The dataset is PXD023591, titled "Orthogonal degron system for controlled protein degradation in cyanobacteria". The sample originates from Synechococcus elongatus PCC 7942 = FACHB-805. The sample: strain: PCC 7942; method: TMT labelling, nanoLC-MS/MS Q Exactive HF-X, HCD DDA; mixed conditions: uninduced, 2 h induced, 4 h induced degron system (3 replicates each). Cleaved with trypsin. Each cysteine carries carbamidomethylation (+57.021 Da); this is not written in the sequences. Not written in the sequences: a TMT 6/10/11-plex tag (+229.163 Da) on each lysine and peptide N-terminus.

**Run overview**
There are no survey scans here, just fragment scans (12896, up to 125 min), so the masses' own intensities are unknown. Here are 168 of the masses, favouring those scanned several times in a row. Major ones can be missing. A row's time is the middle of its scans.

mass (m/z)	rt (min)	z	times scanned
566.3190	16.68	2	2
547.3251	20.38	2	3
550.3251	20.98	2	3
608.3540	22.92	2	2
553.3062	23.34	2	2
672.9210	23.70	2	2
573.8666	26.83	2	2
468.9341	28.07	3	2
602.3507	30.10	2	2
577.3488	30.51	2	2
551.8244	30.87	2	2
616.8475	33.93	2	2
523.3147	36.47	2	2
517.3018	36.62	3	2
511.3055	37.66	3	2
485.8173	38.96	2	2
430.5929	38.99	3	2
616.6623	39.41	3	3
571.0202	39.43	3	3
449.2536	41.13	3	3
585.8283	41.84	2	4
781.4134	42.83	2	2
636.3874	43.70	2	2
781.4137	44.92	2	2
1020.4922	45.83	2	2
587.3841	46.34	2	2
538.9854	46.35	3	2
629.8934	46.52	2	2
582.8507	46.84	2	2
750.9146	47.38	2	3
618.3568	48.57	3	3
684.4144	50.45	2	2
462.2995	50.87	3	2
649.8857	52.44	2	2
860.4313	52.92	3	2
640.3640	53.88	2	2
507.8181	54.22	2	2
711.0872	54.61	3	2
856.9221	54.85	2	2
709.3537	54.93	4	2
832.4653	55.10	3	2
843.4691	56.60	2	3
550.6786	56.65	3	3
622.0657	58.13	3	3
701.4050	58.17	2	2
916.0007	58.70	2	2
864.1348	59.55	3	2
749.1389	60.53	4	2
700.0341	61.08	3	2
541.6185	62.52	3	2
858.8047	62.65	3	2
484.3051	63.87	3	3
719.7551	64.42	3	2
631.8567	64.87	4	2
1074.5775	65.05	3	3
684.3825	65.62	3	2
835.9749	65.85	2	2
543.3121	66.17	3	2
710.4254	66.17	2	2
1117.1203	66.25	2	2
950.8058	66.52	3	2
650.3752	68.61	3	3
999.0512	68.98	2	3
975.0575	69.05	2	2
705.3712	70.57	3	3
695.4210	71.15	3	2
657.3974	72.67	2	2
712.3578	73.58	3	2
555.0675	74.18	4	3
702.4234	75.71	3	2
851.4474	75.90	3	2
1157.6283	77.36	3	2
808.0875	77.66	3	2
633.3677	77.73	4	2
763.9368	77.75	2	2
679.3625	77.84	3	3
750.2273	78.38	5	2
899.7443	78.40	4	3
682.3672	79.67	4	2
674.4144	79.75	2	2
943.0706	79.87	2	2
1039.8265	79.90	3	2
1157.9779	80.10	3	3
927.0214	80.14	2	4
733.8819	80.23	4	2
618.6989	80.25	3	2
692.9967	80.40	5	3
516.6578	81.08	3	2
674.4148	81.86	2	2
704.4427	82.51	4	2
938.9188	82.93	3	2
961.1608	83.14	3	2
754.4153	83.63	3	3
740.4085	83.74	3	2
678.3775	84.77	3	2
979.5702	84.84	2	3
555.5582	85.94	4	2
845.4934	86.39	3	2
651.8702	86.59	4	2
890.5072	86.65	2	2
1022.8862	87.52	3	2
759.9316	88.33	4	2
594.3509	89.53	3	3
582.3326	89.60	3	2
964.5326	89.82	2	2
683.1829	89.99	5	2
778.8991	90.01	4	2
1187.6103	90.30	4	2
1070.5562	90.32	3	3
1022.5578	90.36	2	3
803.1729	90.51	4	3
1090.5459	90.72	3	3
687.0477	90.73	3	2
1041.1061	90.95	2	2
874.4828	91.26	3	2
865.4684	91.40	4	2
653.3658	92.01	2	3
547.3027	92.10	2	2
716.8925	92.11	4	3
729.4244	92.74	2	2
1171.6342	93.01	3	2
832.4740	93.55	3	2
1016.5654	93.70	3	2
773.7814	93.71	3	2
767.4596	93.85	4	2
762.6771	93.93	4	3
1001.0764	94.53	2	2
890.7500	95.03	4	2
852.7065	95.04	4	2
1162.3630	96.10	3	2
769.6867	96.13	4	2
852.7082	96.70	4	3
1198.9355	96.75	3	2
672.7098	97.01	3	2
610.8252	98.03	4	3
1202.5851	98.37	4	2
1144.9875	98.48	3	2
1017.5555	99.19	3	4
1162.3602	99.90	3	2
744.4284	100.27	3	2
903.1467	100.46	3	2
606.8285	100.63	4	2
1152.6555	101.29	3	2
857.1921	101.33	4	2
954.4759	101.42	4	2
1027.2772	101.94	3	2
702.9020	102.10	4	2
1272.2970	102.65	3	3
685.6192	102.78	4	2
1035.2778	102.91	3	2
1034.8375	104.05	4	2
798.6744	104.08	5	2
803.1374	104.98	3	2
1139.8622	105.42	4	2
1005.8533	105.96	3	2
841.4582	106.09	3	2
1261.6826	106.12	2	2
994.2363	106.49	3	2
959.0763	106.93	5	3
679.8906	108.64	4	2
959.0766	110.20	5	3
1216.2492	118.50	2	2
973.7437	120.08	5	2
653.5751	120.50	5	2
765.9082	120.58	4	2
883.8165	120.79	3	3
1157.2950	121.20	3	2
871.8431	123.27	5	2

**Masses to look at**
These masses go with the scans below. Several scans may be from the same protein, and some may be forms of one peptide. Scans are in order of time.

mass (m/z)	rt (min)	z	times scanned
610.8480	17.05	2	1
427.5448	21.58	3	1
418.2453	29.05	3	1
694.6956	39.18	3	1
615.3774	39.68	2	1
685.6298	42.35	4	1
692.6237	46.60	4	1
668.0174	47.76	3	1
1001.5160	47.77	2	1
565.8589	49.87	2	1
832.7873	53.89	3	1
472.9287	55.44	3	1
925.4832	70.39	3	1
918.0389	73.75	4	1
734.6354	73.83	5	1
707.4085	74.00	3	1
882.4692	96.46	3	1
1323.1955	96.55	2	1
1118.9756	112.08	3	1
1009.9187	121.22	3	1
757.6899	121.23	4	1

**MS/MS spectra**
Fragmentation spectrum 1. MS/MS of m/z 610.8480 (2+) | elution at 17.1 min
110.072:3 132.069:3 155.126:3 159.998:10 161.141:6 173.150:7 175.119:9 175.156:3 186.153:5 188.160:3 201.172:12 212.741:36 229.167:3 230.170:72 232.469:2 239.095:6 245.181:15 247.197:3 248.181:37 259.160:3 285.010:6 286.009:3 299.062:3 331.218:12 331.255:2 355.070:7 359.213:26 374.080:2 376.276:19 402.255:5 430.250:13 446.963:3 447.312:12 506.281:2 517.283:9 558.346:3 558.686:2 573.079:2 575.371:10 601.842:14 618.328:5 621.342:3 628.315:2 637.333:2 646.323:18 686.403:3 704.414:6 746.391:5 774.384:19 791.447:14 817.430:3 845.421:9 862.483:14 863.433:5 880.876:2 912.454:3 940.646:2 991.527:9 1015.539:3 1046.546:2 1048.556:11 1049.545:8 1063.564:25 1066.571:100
Top candidate: EASEQAK
Estimated confidence: confident
What each peak is: cleaved tag 230.170, a1 331.218, b1 359.213, y1 376.276, a2 402.255, b2 430.250, y2 447.312, b3 517.283, y3-17 558.346, y3 575.371, p-18^2 601.842, a4 618.328, b4-18 628.315, b4 646.323, y4-18 686.403, y4 704.414, a5 746.391, b5 774.384, y5 791.447, a6 817.430, b6 845.421, y6 862.483

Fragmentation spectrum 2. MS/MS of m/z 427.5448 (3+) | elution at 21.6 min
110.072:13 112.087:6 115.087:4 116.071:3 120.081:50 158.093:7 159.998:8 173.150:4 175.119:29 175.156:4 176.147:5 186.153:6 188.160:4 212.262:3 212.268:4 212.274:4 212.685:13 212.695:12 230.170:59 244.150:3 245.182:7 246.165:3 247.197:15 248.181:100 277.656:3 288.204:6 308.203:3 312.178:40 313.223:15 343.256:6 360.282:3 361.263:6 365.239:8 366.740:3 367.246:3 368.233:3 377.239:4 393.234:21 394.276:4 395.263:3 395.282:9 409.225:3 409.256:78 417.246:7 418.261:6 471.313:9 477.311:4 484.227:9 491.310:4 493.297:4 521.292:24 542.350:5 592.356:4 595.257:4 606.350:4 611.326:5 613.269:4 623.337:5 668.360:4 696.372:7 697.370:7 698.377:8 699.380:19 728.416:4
Top candidate: YQFEGDHR
Estimated confidence: confident
What each peak is: H immonium 110.072, R-17 immonium 112.087, F immonium 120.081, y1-17 158.093, y1 175.119, cleaved tag 230.170, y2 312.178, a1 365.239, b1 393.234, y4 484.227, a2 493.297, b2 521.292, y5-18 595.257, y5 613.269, b3 668.360
Likely co-fragmented peptide: LQAEGHELR/3 at m/z 427.91, with y2 288.204, y3 417.246, b2 471.313, b3 542.350, y5 611.326, b5 728.416

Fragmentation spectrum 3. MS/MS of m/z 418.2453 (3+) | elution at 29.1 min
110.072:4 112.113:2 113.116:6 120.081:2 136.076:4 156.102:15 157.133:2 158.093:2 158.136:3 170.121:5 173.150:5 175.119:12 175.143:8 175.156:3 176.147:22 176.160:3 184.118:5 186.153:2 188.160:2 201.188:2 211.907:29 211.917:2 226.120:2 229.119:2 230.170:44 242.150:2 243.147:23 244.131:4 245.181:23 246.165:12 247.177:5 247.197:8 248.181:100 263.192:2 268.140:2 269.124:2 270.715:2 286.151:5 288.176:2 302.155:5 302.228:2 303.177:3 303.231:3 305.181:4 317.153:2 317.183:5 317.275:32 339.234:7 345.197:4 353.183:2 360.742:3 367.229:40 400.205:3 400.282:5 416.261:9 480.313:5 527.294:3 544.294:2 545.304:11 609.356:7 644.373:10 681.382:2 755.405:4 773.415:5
Top candidate: HIEVELQR
Estimated confidence: confident
What each peak is: H immonium 110.072, y1-17 158.093, y1 175.119, b1^2 184.118, cleaved tag 230.170, y2-17 286.151, y2 303.177, b3^2 305.181, a1 339.234, b1 367.229, y3 416.261, b2 480.313, y4-18 527.294, y4 545.304, b3 609.356, y5 644.373, y6-18 755.405, y6 773.415

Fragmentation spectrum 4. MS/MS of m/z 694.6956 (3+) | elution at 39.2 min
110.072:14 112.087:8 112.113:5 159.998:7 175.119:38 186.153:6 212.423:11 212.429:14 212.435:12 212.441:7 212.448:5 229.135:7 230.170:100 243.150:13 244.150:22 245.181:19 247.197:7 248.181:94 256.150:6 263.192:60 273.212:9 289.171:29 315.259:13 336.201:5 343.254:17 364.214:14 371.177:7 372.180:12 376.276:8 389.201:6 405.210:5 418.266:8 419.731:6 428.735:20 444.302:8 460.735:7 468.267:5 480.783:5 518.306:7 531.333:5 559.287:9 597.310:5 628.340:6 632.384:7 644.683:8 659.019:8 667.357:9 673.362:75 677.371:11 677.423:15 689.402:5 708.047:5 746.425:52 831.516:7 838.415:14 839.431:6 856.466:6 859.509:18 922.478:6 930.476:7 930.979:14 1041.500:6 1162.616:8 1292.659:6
Top candidate: ITSTGGLTSDEIEAM[Oxidation]RR
Estimated confidence: confident
What each peak is: R-17 immonium 112.087, y1 175.119, cleaved tag 230.170, a1 315.259, b1 343.254, y7-64^2 428.735, b2 444.302, y7^2 460.735, b3 531.333, b4 632.384, p-64^3 673.362, b5 689.402, b6 746.425, a7 831.516, y7-64 856.466, b7 859.509, b10 1162.616

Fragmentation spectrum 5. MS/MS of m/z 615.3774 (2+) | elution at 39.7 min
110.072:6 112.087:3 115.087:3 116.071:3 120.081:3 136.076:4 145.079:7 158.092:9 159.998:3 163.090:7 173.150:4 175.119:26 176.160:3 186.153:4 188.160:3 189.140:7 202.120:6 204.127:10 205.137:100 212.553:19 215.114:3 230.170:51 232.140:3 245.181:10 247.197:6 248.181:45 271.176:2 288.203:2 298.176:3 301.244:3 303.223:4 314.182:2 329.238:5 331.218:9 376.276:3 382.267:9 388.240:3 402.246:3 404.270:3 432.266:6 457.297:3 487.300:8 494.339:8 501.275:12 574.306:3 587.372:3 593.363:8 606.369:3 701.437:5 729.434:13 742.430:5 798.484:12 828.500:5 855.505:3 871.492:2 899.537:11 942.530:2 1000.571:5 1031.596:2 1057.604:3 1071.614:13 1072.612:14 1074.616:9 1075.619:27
Top candidate: TTPSIVAVGR
Estimated confidence: confident
What each peak is: R-17 immonium 112.087, y1-17 158.092, y1 175.119, y2-17 215.114, cleaved tag 230.170, y2 232.140, PSI internal 298.176, a1 303.223, y3-17 314.182, b1 331.218, y4 402.246, a2 404.270, b2 432.266, p-18^2 606.369, y7 701.437, b5 729.434, y8 798.484, b6 828.500, b7 899.537

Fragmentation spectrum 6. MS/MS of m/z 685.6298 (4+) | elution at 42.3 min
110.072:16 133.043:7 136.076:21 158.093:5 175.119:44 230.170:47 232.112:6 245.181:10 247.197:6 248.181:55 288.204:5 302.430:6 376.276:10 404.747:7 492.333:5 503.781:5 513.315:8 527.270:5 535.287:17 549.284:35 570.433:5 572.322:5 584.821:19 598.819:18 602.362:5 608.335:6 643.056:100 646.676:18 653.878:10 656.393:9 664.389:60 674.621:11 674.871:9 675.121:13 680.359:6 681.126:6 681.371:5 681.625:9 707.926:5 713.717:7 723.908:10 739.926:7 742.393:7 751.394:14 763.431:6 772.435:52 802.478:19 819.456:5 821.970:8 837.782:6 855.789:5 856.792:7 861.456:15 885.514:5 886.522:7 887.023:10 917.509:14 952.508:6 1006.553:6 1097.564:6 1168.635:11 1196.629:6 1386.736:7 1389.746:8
Top candidate: SRVTYTCVPGKDDTVNVTIR
Estimated confidence: confident
What each peak is: C(cam) immonium 133.043, Y immonium 136.076, y1-17 158.093, y1 175.119, cleaved tag 230.170, y2 288.204, b7^2 549.284, b8^2 598.819, y5 602.362, b12^3 608.335, b13^3 646.676, b4-17 656.393, b14^3 680.359, p-18^4 681.126, p-17^4 681.371, p-17^4 M+1 681.625, y11^2 723.908, PGKDD internal 742.393, b16^3 751.394, y12-18^2 763.431, y12^2 772.435, y7 802.478, b5-17 819.456, y13^2 821.970, b19^3 855.789, y8 917.509, y15^2 952.508, b7 1097.564, a8 1168.635, b8 1196.629

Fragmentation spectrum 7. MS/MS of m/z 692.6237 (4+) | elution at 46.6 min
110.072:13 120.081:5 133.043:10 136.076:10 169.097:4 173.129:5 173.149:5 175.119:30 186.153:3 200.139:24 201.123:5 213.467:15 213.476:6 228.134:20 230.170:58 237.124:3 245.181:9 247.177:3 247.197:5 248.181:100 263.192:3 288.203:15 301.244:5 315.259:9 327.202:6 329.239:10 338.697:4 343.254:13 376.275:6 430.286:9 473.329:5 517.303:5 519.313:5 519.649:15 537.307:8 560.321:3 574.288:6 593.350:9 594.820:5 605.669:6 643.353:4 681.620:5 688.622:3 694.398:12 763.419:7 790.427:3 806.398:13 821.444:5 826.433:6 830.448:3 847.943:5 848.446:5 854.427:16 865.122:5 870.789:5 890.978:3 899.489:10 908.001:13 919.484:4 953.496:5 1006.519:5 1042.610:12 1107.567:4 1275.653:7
Top candidate: VTYTCVPGKDDTVNVTIRDR
Estimated confidence: confident
What each peak is: C(cam) immonium 133.043, Y immonium 136.076, y1 175.119, cleaved tag 230.170, a1 301.244, b1 329.239, b2 430.286, y9^2 537.307, b3 593.350, y10^2 594.820, y14^3 605.669, y5-17 643.353, b4 694.398, b10^2 790.427, a5 826.433, b11^2 847.943, b11^2 M+1 848.446, b5 854.427, b19^3 865.122, y14-17^2 899.489, y14^2 908.001, b6 953.496, b8 1107.567

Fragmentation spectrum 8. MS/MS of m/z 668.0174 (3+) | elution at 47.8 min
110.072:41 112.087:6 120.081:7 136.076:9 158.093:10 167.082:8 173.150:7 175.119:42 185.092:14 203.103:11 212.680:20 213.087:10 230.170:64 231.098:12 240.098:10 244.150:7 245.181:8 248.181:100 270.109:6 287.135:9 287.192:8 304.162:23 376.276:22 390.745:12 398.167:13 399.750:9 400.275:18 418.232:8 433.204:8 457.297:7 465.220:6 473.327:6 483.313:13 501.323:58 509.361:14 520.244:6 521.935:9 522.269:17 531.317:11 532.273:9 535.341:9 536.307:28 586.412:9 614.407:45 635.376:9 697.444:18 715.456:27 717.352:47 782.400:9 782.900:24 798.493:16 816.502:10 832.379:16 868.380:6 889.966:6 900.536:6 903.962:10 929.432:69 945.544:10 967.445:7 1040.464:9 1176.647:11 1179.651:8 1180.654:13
Top candidate: GLTLTTEQPDGQVEER
Estimated confidence: confident
What each peak is: R-17 immonium 112.087, y1-17 158.093, y1 175.119, PD-28 internal 185.092, TT internal 203.103, PD internal 213.087, cleaved tag 230.170, TE internal 231.098, PDG internal 270.109, y2-17 287.135, b1 287.192, y2 304.162, QPDG internal 398.167, b2 400.275, y3 433.204, y8^2 465.220, a3 473.327, b3-18 483.313, b3 501.323, y9-18^2 520.244, y4 532.273, a4 586.412, b4 614.407, b5-18 697.444, b5 715.456, y6 717.352, b6-18 798.493, b6 816.502, y7 832.379, y8 929.432, b7 945.544, y9-17 1040.464

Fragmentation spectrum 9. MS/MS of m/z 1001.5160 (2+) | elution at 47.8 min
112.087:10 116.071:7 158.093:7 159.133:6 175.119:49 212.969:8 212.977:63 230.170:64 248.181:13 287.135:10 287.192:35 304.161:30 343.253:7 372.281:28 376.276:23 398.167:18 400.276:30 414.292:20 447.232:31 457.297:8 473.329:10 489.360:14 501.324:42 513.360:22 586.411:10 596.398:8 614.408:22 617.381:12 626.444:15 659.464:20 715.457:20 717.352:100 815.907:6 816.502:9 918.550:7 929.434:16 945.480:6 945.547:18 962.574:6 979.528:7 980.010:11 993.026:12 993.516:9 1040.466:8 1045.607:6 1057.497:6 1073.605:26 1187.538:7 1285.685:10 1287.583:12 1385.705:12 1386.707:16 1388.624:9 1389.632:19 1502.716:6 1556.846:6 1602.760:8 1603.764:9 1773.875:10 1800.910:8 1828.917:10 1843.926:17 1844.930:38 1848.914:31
Same neutral mass as scan 8, in a different charge state and at about the same time. Recurring here: that scan's b4, b5, b6, b7, y1, y2, y6 and y8.
Top candidate: GLTLTTEQPDGQVEER
Estimated confidence: confident
What each peak is: R-17 immonium 112.087, y1-17 158.093, y1 175.119, cleaved tag 230.170, y2-17 287.135, b1 287.192, y2 304.161, a2 372.281, QPDG internal 398.167, b2 400.276, a3 473.329, b3 501.324, a4 586.411, b4-18 596.398, b4 614.408, b5 715.457, y6 717.352, b6 816.502, y8 929.434, b7 945.547, y9-17 1040.466, a8 1045.607, y9 1057.497, b8 1073.605, b10 1285.685, y11 1287.583, y12 1388.624, y14 1602.760, y14 M+1 1603.764

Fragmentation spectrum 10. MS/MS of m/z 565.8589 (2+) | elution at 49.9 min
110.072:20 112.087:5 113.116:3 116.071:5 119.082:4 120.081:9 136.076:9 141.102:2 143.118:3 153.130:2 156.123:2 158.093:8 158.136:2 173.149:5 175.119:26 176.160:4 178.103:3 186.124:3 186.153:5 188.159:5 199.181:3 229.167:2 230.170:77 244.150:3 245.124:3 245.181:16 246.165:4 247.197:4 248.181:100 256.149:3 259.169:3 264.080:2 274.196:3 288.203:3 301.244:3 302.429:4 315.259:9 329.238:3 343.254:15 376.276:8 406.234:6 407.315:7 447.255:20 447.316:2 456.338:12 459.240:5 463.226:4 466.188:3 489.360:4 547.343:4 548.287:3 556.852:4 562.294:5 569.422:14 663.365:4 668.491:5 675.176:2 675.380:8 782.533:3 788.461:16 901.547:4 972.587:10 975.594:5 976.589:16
Top candidate: ILLVGGSSR
Estimated confidence: confident
What each peak is: R-17 immonium 112.087, y1-17 158.093, y1 175.119, cleaved tag 230.170, y2-17 245.124, a1 315.259, b1 343.254, b2 456.338, y5 463.226, p-18^2 556.852, y6 562.294, b3 569.422, b4 668.491, y7 675.380, b6 782.533, y8 788.461

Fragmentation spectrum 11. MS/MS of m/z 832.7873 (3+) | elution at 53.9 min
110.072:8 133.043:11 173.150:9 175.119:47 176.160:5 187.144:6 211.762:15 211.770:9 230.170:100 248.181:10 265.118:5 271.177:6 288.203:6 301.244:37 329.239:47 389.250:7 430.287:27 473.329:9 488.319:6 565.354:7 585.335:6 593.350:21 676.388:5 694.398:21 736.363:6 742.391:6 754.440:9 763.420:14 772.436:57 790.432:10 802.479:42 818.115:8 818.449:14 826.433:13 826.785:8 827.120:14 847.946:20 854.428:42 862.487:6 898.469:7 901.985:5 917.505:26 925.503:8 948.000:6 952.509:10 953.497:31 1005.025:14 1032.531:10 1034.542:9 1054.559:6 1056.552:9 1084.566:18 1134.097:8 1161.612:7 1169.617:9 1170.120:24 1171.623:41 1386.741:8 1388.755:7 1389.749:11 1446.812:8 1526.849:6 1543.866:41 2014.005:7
Compared with scan 6, this peptide measures about 243.15 Da lighter. The peaks in common include that scan's y1, y2, y7, y8, y12^2 and y15^2. Moved by the same mass: that scan's b7 to 854.428 (b5 here), b8 to 953.497 (b6 here).
Top candidate: VTYTCVPGKDDTVNVTIR
Estimated confidence: confident
What each peak is: C(cam) immonium 133.043, y1 175.119, cleaved tag 230.170, TY internal 265.118, y2-17 271.177, y2 288.203, a1 301.244, b1 329.239, y3 389.250, b2 430.287, y4 488.319, a3 565.354, y5-17 585.335, b3 593.350, b4-18 676.388, b4 694.398, PGKDD internal 742.391, y12^2 772.436, b10^2 790.432, y7 802.479, a5 826.433, p-18^3 826.785, p-17^3 827.120, b11^2 847.946, b5 854.428, b12^2 898.469, y14^2 901.985, y8 917.505, a6 925.503, b13^2 948.000, y15^2 952.509, b6 953.497, b14^2 1005.025, y9 1032.531, b15^2 1054.559, y17^2 1084.566, y11 1446.812, y12-17 1526.849, y12 1543.866

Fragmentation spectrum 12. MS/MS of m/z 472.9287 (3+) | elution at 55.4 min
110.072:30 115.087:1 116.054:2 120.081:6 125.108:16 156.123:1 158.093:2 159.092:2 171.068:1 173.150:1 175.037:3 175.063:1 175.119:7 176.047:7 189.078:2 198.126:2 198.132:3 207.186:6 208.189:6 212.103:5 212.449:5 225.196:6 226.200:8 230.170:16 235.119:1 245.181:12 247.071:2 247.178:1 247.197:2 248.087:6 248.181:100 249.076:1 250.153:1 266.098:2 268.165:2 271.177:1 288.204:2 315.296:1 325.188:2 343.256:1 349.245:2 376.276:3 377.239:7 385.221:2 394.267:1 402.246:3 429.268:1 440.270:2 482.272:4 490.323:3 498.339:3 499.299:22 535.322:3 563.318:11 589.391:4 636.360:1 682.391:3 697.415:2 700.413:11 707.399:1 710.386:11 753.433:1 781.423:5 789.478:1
Top candidate: FWFAHPNLR
Estimated confidence: confident
What each peak is: H immonium 110.072, F immonium 120.081, y1-17 158.093, W immonium 159.092, y1 175.119, cleaved tag 230.170, y4^2 250.153, y2-17 271.177, y2 288.204, PNL internal 325.188, a1 349.245, b1 377.239, y3-17 385.221, y3 402.246, y4-17 482.272, y4 499.299, a2 535.322, b2 563.318, y5 636.360, a3 682.391, y6 707.399, b3 710.386, a4 753.433, b4 781.423

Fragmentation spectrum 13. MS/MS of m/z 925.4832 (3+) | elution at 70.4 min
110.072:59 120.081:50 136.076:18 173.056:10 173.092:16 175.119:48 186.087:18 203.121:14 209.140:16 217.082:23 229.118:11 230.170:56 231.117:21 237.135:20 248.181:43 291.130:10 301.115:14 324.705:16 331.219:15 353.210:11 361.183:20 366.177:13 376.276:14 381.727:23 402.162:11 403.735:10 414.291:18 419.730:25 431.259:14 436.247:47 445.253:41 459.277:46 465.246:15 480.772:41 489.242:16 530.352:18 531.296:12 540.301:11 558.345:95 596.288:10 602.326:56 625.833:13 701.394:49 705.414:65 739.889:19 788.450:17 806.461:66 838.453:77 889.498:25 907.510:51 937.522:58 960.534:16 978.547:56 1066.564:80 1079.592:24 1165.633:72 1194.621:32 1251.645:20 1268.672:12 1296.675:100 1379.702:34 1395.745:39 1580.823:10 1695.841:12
Top candidate: TQVFTTATDGQVMVEVHVLQGER
Estimated confidence: confident
What each peak is: H immonium 110.072, F immonium 120.081, DG internal 173.056, TA internal 173.092, y1 175.119, GQ internal 186.087, VM-28 internal 203.121, VH-28 internal 209.140, TD internal 217.082, VE internal 229.118, cleaved tag 230.170, VM internal 231.117, VH internal 237.135, DGQ internal 301.115, b1 331.219, y3 361.183, EVH internal 366.177, TDGQ internal 402.162, y7^2 419.730, b2 459.277, VEVH internal 465.246, y4 489.242, a3 530.352, b3 558.345, y5 602.326, y6 701.394, b4 705.414, b5-18 788.450, b5 806.461, y7 838.453, b6-18 889.498, b6 907.510, y8 937.522, b7-18 960.534, b7 978.547, y9 1066.564, b8 1079.592, y10 1165.633, b9 1194.621, b10 1251.645, y11 1296.675, b11 1379.702, y12 1395.745, y14 1580.823, y15 1695.841

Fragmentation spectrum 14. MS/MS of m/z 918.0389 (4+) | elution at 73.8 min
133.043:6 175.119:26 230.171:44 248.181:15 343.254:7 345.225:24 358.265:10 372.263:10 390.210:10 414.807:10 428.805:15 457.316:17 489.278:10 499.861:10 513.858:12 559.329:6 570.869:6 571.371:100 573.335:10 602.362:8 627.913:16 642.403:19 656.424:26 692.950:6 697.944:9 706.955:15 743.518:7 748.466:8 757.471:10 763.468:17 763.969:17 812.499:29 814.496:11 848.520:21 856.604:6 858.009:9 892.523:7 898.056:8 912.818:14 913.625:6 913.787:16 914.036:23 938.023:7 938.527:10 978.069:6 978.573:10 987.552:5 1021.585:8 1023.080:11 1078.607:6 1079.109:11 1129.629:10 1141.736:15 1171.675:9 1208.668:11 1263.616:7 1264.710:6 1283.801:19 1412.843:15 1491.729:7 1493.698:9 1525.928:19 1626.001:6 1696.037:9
Top candidate: GKVIGIDLGTTNSCVAVLEGGKPIIVTNR
Estimated confidence: confident
What each peak is: C(cam) immonium 133.043, y1 175.119, cleaved tag 230.171, b3^2 372.263, y3 390.210, b4^2 428.805, b5^2 457.316, y4 489.278, b6^2 513.858, b7^2 571.371, y5 602.362, b8^2 627.913, y10^2 642.403, b9^2 656.424, b10-18^2 697.944, b10^2 706.955, b3 743.518, b11-18^2 748.466, b11^2 757.471, y12^2 763.468, y12^2 M+1 763.969, y7 812.499, b12^2 814.496, y14^2 848.520, b4 856.604, b13^2 858.009, y15^2 898.056, b5 913.625, p-17^4 913.787, p-17^4 M+1 914.036, b14^2 938.023, y25^3 938.527, y16^2 978.069, y16^2 M+1 978.573, b15^2 987.552, y17^2 1021.585, b16^2 1023.080, y18^2 1078.607, y18^2 M+1 1079.109, b7 1141.736, y22^2 1264.710, y10 1283.801, y11 1412.843, y12 1525.928, y14 1696.037

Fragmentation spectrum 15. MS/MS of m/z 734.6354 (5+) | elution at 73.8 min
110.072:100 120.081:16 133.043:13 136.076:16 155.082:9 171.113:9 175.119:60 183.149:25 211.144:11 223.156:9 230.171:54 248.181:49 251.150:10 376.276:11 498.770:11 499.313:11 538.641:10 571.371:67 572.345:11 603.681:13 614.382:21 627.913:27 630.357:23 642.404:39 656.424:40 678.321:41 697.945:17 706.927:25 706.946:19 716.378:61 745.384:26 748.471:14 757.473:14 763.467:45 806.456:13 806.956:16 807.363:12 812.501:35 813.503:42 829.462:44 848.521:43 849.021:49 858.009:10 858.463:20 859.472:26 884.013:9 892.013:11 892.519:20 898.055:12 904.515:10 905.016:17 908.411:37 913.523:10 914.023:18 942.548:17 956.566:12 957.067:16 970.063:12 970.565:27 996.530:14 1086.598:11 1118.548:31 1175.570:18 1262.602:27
Same neutral mass as scan 14, at another charge and at about the same time. Shared peaks include that scan's b11^2, b13^2, y1, y7, y10^2, y12^2, y14^2 and y15^2.
Top candidate: GKVIGIDLGTTNSCVAVLEGGKPIIVTNR
Estimated confidence: probable
What each peak is: C(cam) immonium 133.043, y1 175.119, cleaved tag 230.171, b7^2 571.371, b8^2 627.913, y10^2 642.404, b9^2 656.424, b10-18^2 697.945, y11^2 706.927, b10^2 706.946, b11-18^2 748.471, b11^2 757.473, y12^2 763.467, y7 812.501, y14^2 848.521, y14^2 M+1 849.021, b13^2 858.009, y15^2 898.055
Likely co-fragmented peptide: QAASEILSGPITEPFSGDR/3 at m/z 735.39, with y6 678.321, b5 716.378, y7 807.363, b6 829.462, y8 908.411, b7 942.548, b9 1086.598, y10 1118.548, y11 1175.570, y12 1262.602

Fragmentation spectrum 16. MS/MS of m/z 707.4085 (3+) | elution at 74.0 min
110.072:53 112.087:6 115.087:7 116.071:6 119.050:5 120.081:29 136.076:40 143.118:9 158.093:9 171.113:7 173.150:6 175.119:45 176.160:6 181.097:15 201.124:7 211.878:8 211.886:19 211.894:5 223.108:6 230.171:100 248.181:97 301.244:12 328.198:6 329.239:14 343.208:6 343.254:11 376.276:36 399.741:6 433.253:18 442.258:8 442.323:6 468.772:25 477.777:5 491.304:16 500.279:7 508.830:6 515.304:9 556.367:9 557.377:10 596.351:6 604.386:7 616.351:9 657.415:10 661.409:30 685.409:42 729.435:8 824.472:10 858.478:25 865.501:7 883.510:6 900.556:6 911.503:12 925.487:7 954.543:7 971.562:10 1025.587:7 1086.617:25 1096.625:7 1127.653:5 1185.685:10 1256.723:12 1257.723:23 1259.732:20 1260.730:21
Top candidate: IVNEPTAAALSYGLDK
Estimated confidence: confident
What each peak is: Y immonium 136.076, cleaved tag 230.171, b1 343.254, y1 376.276, b2 442.323, y2 491.304, b3 556.367, y3 604.386, a4 657.415, y4 661.409, b4 685.409, y5 824.472, b6-18 865.501, b6 883.510, y6 911.503, b7 954.543, b8 1025.587, b9 1096.625
Likely co-fragmented peptide: VGETIEIVGLR/2 at m/z 707.93, with y1 175.119, b3 515.304, y5 557.377, b4 616.351, b5 729.435, b6 858.478, y8 900.556, b7 971.562, y10 1086.617, b9 1127.653

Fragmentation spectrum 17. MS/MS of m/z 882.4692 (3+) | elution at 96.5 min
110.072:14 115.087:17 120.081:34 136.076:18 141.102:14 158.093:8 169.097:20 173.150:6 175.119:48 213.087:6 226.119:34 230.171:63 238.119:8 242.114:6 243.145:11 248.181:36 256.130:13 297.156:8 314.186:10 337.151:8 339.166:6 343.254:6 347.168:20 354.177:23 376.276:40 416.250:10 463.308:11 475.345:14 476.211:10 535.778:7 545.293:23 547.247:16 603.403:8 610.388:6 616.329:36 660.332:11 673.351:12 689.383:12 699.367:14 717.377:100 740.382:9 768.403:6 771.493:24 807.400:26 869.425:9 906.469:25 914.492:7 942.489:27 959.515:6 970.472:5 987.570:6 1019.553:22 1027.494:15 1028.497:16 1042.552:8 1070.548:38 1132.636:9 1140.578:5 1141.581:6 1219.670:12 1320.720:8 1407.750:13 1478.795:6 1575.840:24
Top candidate: WEATPQQPASTSLLVFLAEGDR
Estimated confidence: confident
What each peak is: F immonium 120.081, PA-28 internal 141.102, y1-17 158.093, PA internal 169.097, y1 175.119, PQ internal 226.119, cleaved tag 230.171, PAS-18 internal 238.119, PAS internal 256.130, QPA internal 297.156, y3 347.168, PQQ internal 354.177, b1 416.250, y4 476.211, b2 545.293, y5 547.247, b3 616.329, y6 660.332, a4 689.383, b4-18 699.367, b4 717.377, y7 807.400, y8 906.469, a6 914.492, b6 942.489, y9 1019.553, a7 1042.552, b7 1070.548, y10 1132.636, y11 1219.670, y12 1320.720, y13 1407.750, y14 1478.795, y15 1575.840
Likely co-fragmented peptide: FSFEETGITASFYGGSLNGQTITDPAQVK/4 at m/z 881.70, with y1 376.276, y2 475.345, y3 603.403, b4 740.382, y5 771.493, b5 869.425, b6 970.472, y7 987.570, b7 1027.494, b8 1140.578

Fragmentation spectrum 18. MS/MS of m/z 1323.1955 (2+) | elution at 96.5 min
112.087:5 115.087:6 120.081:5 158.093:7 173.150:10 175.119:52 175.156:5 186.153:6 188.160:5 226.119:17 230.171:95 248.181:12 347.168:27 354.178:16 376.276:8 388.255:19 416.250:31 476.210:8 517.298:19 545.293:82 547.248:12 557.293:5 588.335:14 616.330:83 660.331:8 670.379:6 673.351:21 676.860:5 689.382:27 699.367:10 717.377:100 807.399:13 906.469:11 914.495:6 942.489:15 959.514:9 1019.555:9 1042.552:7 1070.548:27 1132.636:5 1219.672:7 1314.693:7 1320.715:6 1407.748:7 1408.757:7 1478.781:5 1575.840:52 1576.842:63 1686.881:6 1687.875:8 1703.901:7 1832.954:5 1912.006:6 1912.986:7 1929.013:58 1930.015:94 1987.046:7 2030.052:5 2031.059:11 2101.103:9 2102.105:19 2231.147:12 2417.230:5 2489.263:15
Same neutral mass as scan 17, in a different charge state and at about the same time. The peaks in common include that scan's y8, y9, y10, y11, y12, y13, y14 and y15.
Top candidate: WEATPQQPASTSLLVFLAEGDR
Estimated confidence: confident
What each peak is: R-17 immonium 112.087, F immonium 120.081, y1-17 158.093, y1 175.119, PQ internal 226.119, cleaved tag 230.171, y3 347.168, PQQ internal 354.178, a1 388.255, b1 416.250, y4 476.210, a2 517.298, b2 545.293, y5 547.248, PASTSL internal 557.293, a3 588.335, b3 616.330, y6 660.331, a4 689.382, b4-18 699.367, b4 717.377, y7 807.399, y8 906.469, a6 914.495, b6 942.489, y9 1019.555, a7 1042.552, b7 1070.548, y10 1132.636, y11 1219.672, y12 1320.715, y13 1407.748, y13 M+1 1408.757, y14 1478.781, y15 1575.840, y15 M+1 1576.842, y16-17 1686.881, y16-17 M+1 1687.875, y16 1703.901, y18 1929.013, y18 M+1 1930.015, y19 2030.052, y19 M+1 2031.059, y20 2101.103, y20 M+1 2102.105

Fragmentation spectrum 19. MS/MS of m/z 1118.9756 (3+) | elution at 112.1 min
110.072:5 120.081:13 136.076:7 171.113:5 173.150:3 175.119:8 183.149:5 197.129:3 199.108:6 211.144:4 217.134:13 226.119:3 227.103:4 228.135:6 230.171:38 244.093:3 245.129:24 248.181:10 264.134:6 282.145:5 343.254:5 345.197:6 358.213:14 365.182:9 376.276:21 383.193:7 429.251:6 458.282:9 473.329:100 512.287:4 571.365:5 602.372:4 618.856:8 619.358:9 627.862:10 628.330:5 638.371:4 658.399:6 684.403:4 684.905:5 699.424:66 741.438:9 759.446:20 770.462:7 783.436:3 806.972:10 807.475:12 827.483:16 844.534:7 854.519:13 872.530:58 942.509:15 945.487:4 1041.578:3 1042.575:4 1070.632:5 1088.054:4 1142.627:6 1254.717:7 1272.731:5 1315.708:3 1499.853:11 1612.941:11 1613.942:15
Top candidate: IDLSTLPTTTINLPFIATATVDGAPEPK
Estimated confidence: probable
What each peak is: F immonium 120.081, PT-28 internal 171.113, LP-28 internal 183.149, PT internal 199.108, LP internal 211.144, PF-28 internal 217.134, GAP internal 226.119, PE internal 227.103, IN internal 228.135, cleaved tag 230.171, DGA internal 244.093, PF internal 245.129, b1 343.254, LPF internal 358.213, y1 376.276, PFIA internal 429.251, b2 458.282, y2 473.329, y8-18^2 512.287, b3 571.365, y3 602.372, PTTTIN internal 628.330, b4 658.399, y4 699.424, b5-18 741.438, b5 759.446, y5 770.462, y6 827.483, a6 844.534, b6-18 854.519, b6 872.530, y7 942.509, y8 1041.578, y8 M+1 1042.575, b8 1070.632, y9 1142.627, b10-18 1254.717, b10 1272.731, b12 1499.853, b13 1612.941, b13 M+1 1613.942

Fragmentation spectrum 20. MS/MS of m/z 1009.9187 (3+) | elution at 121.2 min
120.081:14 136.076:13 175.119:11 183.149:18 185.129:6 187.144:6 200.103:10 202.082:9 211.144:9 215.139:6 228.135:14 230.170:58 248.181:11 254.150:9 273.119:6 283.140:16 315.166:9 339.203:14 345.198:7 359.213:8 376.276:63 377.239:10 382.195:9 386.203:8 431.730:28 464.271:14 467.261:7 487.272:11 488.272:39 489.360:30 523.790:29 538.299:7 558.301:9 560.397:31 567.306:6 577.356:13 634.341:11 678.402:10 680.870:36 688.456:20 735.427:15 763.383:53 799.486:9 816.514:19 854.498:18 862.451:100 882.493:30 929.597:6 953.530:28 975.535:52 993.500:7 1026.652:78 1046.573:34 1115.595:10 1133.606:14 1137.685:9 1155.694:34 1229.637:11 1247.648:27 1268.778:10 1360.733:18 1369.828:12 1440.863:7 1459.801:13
Top candidate: EQFEVLASNLVQATIEPIQQALK
Estimated confidence: probable
What each peak is: F immonium 120.081, PI-28 internal 183.149, LA internal 185.129, TI-28 internal 187.144, QA internal 200.103, SN internal 202.082, PI internal 211.144, TI internal 215.139, NL internal 228.135, cleaved tag 230.170, ASN internal 273.119, SNL internal 315.166, PIQ internal 339.203, b1 359.213, y1 376.276, LASN internal 386.203, PIQQ internal 467.261, b2 487.272, y2 489.360, PIQQA internal 538.299, y3 560.397, b3 634.341, y4 688.456, b4 763.383, y5-17 799.486, y5 816.514, b5 862.451, y6 929.597, b6 975.535, y7 1026.652, b7 1046.573, b8-18 1115.595, b8 1133.606, y8-18 1137.685, y8 1155.694, b9-18 1229.637, b9 1247.648, y9 1268.778, b10 1360.733, y10 1369.828, y11 1440.863, b11 1459.801

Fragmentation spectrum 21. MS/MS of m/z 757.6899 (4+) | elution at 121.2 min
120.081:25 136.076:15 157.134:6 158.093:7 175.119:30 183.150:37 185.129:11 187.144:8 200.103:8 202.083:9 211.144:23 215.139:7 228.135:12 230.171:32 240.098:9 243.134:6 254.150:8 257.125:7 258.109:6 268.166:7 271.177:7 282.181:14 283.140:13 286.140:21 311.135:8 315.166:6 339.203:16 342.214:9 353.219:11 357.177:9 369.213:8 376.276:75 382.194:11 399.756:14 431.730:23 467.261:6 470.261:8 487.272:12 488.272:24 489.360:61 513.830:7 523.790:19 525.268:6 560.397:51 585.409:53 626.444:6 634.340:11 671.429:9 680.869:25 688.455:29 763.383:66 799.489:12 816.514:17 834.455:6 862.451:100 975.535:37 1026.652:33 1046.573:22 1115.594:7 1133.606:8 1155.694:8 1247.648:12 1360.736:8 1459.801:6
Same neutral mass as scan 20, in a different charge state and at about the same time. Recurring here: that scan's b11, y1, y2, y3, y4, y5, y7 and y8.
Top candidate: EQFEVLASNLVQATIEPIQQALK
Estimated confidence: confident
What each peak is: F immonium 120.081, LA-28 internal 157.134, PI-28 internal 183.150, LA internal 185.129, TI-28 internal 187.144, QA internal 200.103, SN internal 202.083, PI internal 211.144, TI internal 215.139, NL internal 228.135, cleaved tag 230.171, IE internal 243.134, QQ internal 257.125, SNL internal 315.166, PIQ internal 339.203, y1 376.276, PIQQ internal 467.261, b2 487.272, y2 489.360, y7^2 513.830, y3 560.397, b3 634.340, y4-17 671.429, y4 688.455, b4 763.383, y5-17 799.489, y5 816.514, a5 834.455, b5 862.451, b6 975.535, y7 1026.652, b7 1046.573, b8-18 1115.594, b8 1133.606, y8 1155.694, b9 1247.648, b10 1360.736, b11 1459.801

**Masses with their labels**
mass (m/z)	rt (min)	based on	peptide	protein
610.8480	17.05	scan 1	EASEQAK	dnaK1 (or a close relative)
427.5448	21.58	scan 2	YQFEGDHR	cpcS
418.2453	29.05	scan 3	HIEVELQR	dnaK1 (or a close relative)
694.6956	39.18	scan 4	ITSTGGLTSDEIEAM[Oxidation]RR	dnaK1 (or a close relative)
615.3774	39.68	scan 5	TTPSIVAVGR	dnaK1 (or a close relative)
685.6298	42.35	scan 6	SRVTYTCVPGKDDTVNVTIR	dnaK1 (or a close relative)
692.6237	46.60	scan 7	VTYTCVPGKDDTVNVTIRDR	dnaK1 (or a close relative)
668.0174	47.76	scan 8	GLTLTTEQPDGQVEER	cpcS
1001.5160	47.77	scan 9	GLTLTTEQPDGQVEER	cpcS
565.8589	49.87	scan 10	ILLVGGSSR	dnaK1 (or a close relative)
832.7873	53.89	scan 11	VTYTCVPGKDDTVNVTIR	dnaK1 (or a close relative)
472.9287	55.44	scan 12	FWFAHPNLR	cpcS
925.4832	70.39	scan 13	TQVFTTATDGQVMVEVHVLQGER	dnaK1 (or a close relative)
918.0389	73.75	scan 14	GKVIGIDLGTTNSCVAVLEGGKPIIVTNR	dnaK1 (or a close relative)
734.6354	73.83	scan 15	GKVIGIDLGTTNSCVAVLEGGKPIIVTNR	dnaK1 (or a close relative)
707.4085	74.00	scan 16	IVNEPTAAALSYGLDK	dnaK1 (or a close relative)
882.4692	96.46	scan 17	WEATPQQPASTSLLVFLAEGDR	cpcS
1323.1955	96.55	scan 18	WEATPQQPASTSLLVFLAEGDR	cpcS
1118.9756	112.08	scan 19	IDLSTLPTTTINLPFIATATVDGAPEPK	dnaK1 (or a close relative)
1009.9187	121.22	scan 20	EQFEVLASNLVQATIEPIQQALK	dnaK1 (or a close relative)
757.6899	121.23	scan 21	EQFEVLASNLVQATIEPIQQALK	dnaK1 (or a close relative)

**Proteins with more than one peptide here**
- Scans 1, 3, 4, 5, 6, 7, 10, 11, 13, 14, 15, 16, 19, 20 and 21: 13 peptides of Chaperone protein dnaK1 (dnaK1, P50020). These scans cover residues 2-30, 35-44, 85-106, 166-181, 258-323, 335-343, 422-444 and 500-516 of its 655 residues. Each could also come from a close relative.
- Scans 2, 8, 9, 12, 17 and 18: 4 peptides of Chromophore lyase CpcS/CpeS (cpcS, Q31RX6). These scans cover residues 79-100 and 114-146 of its 180 residues.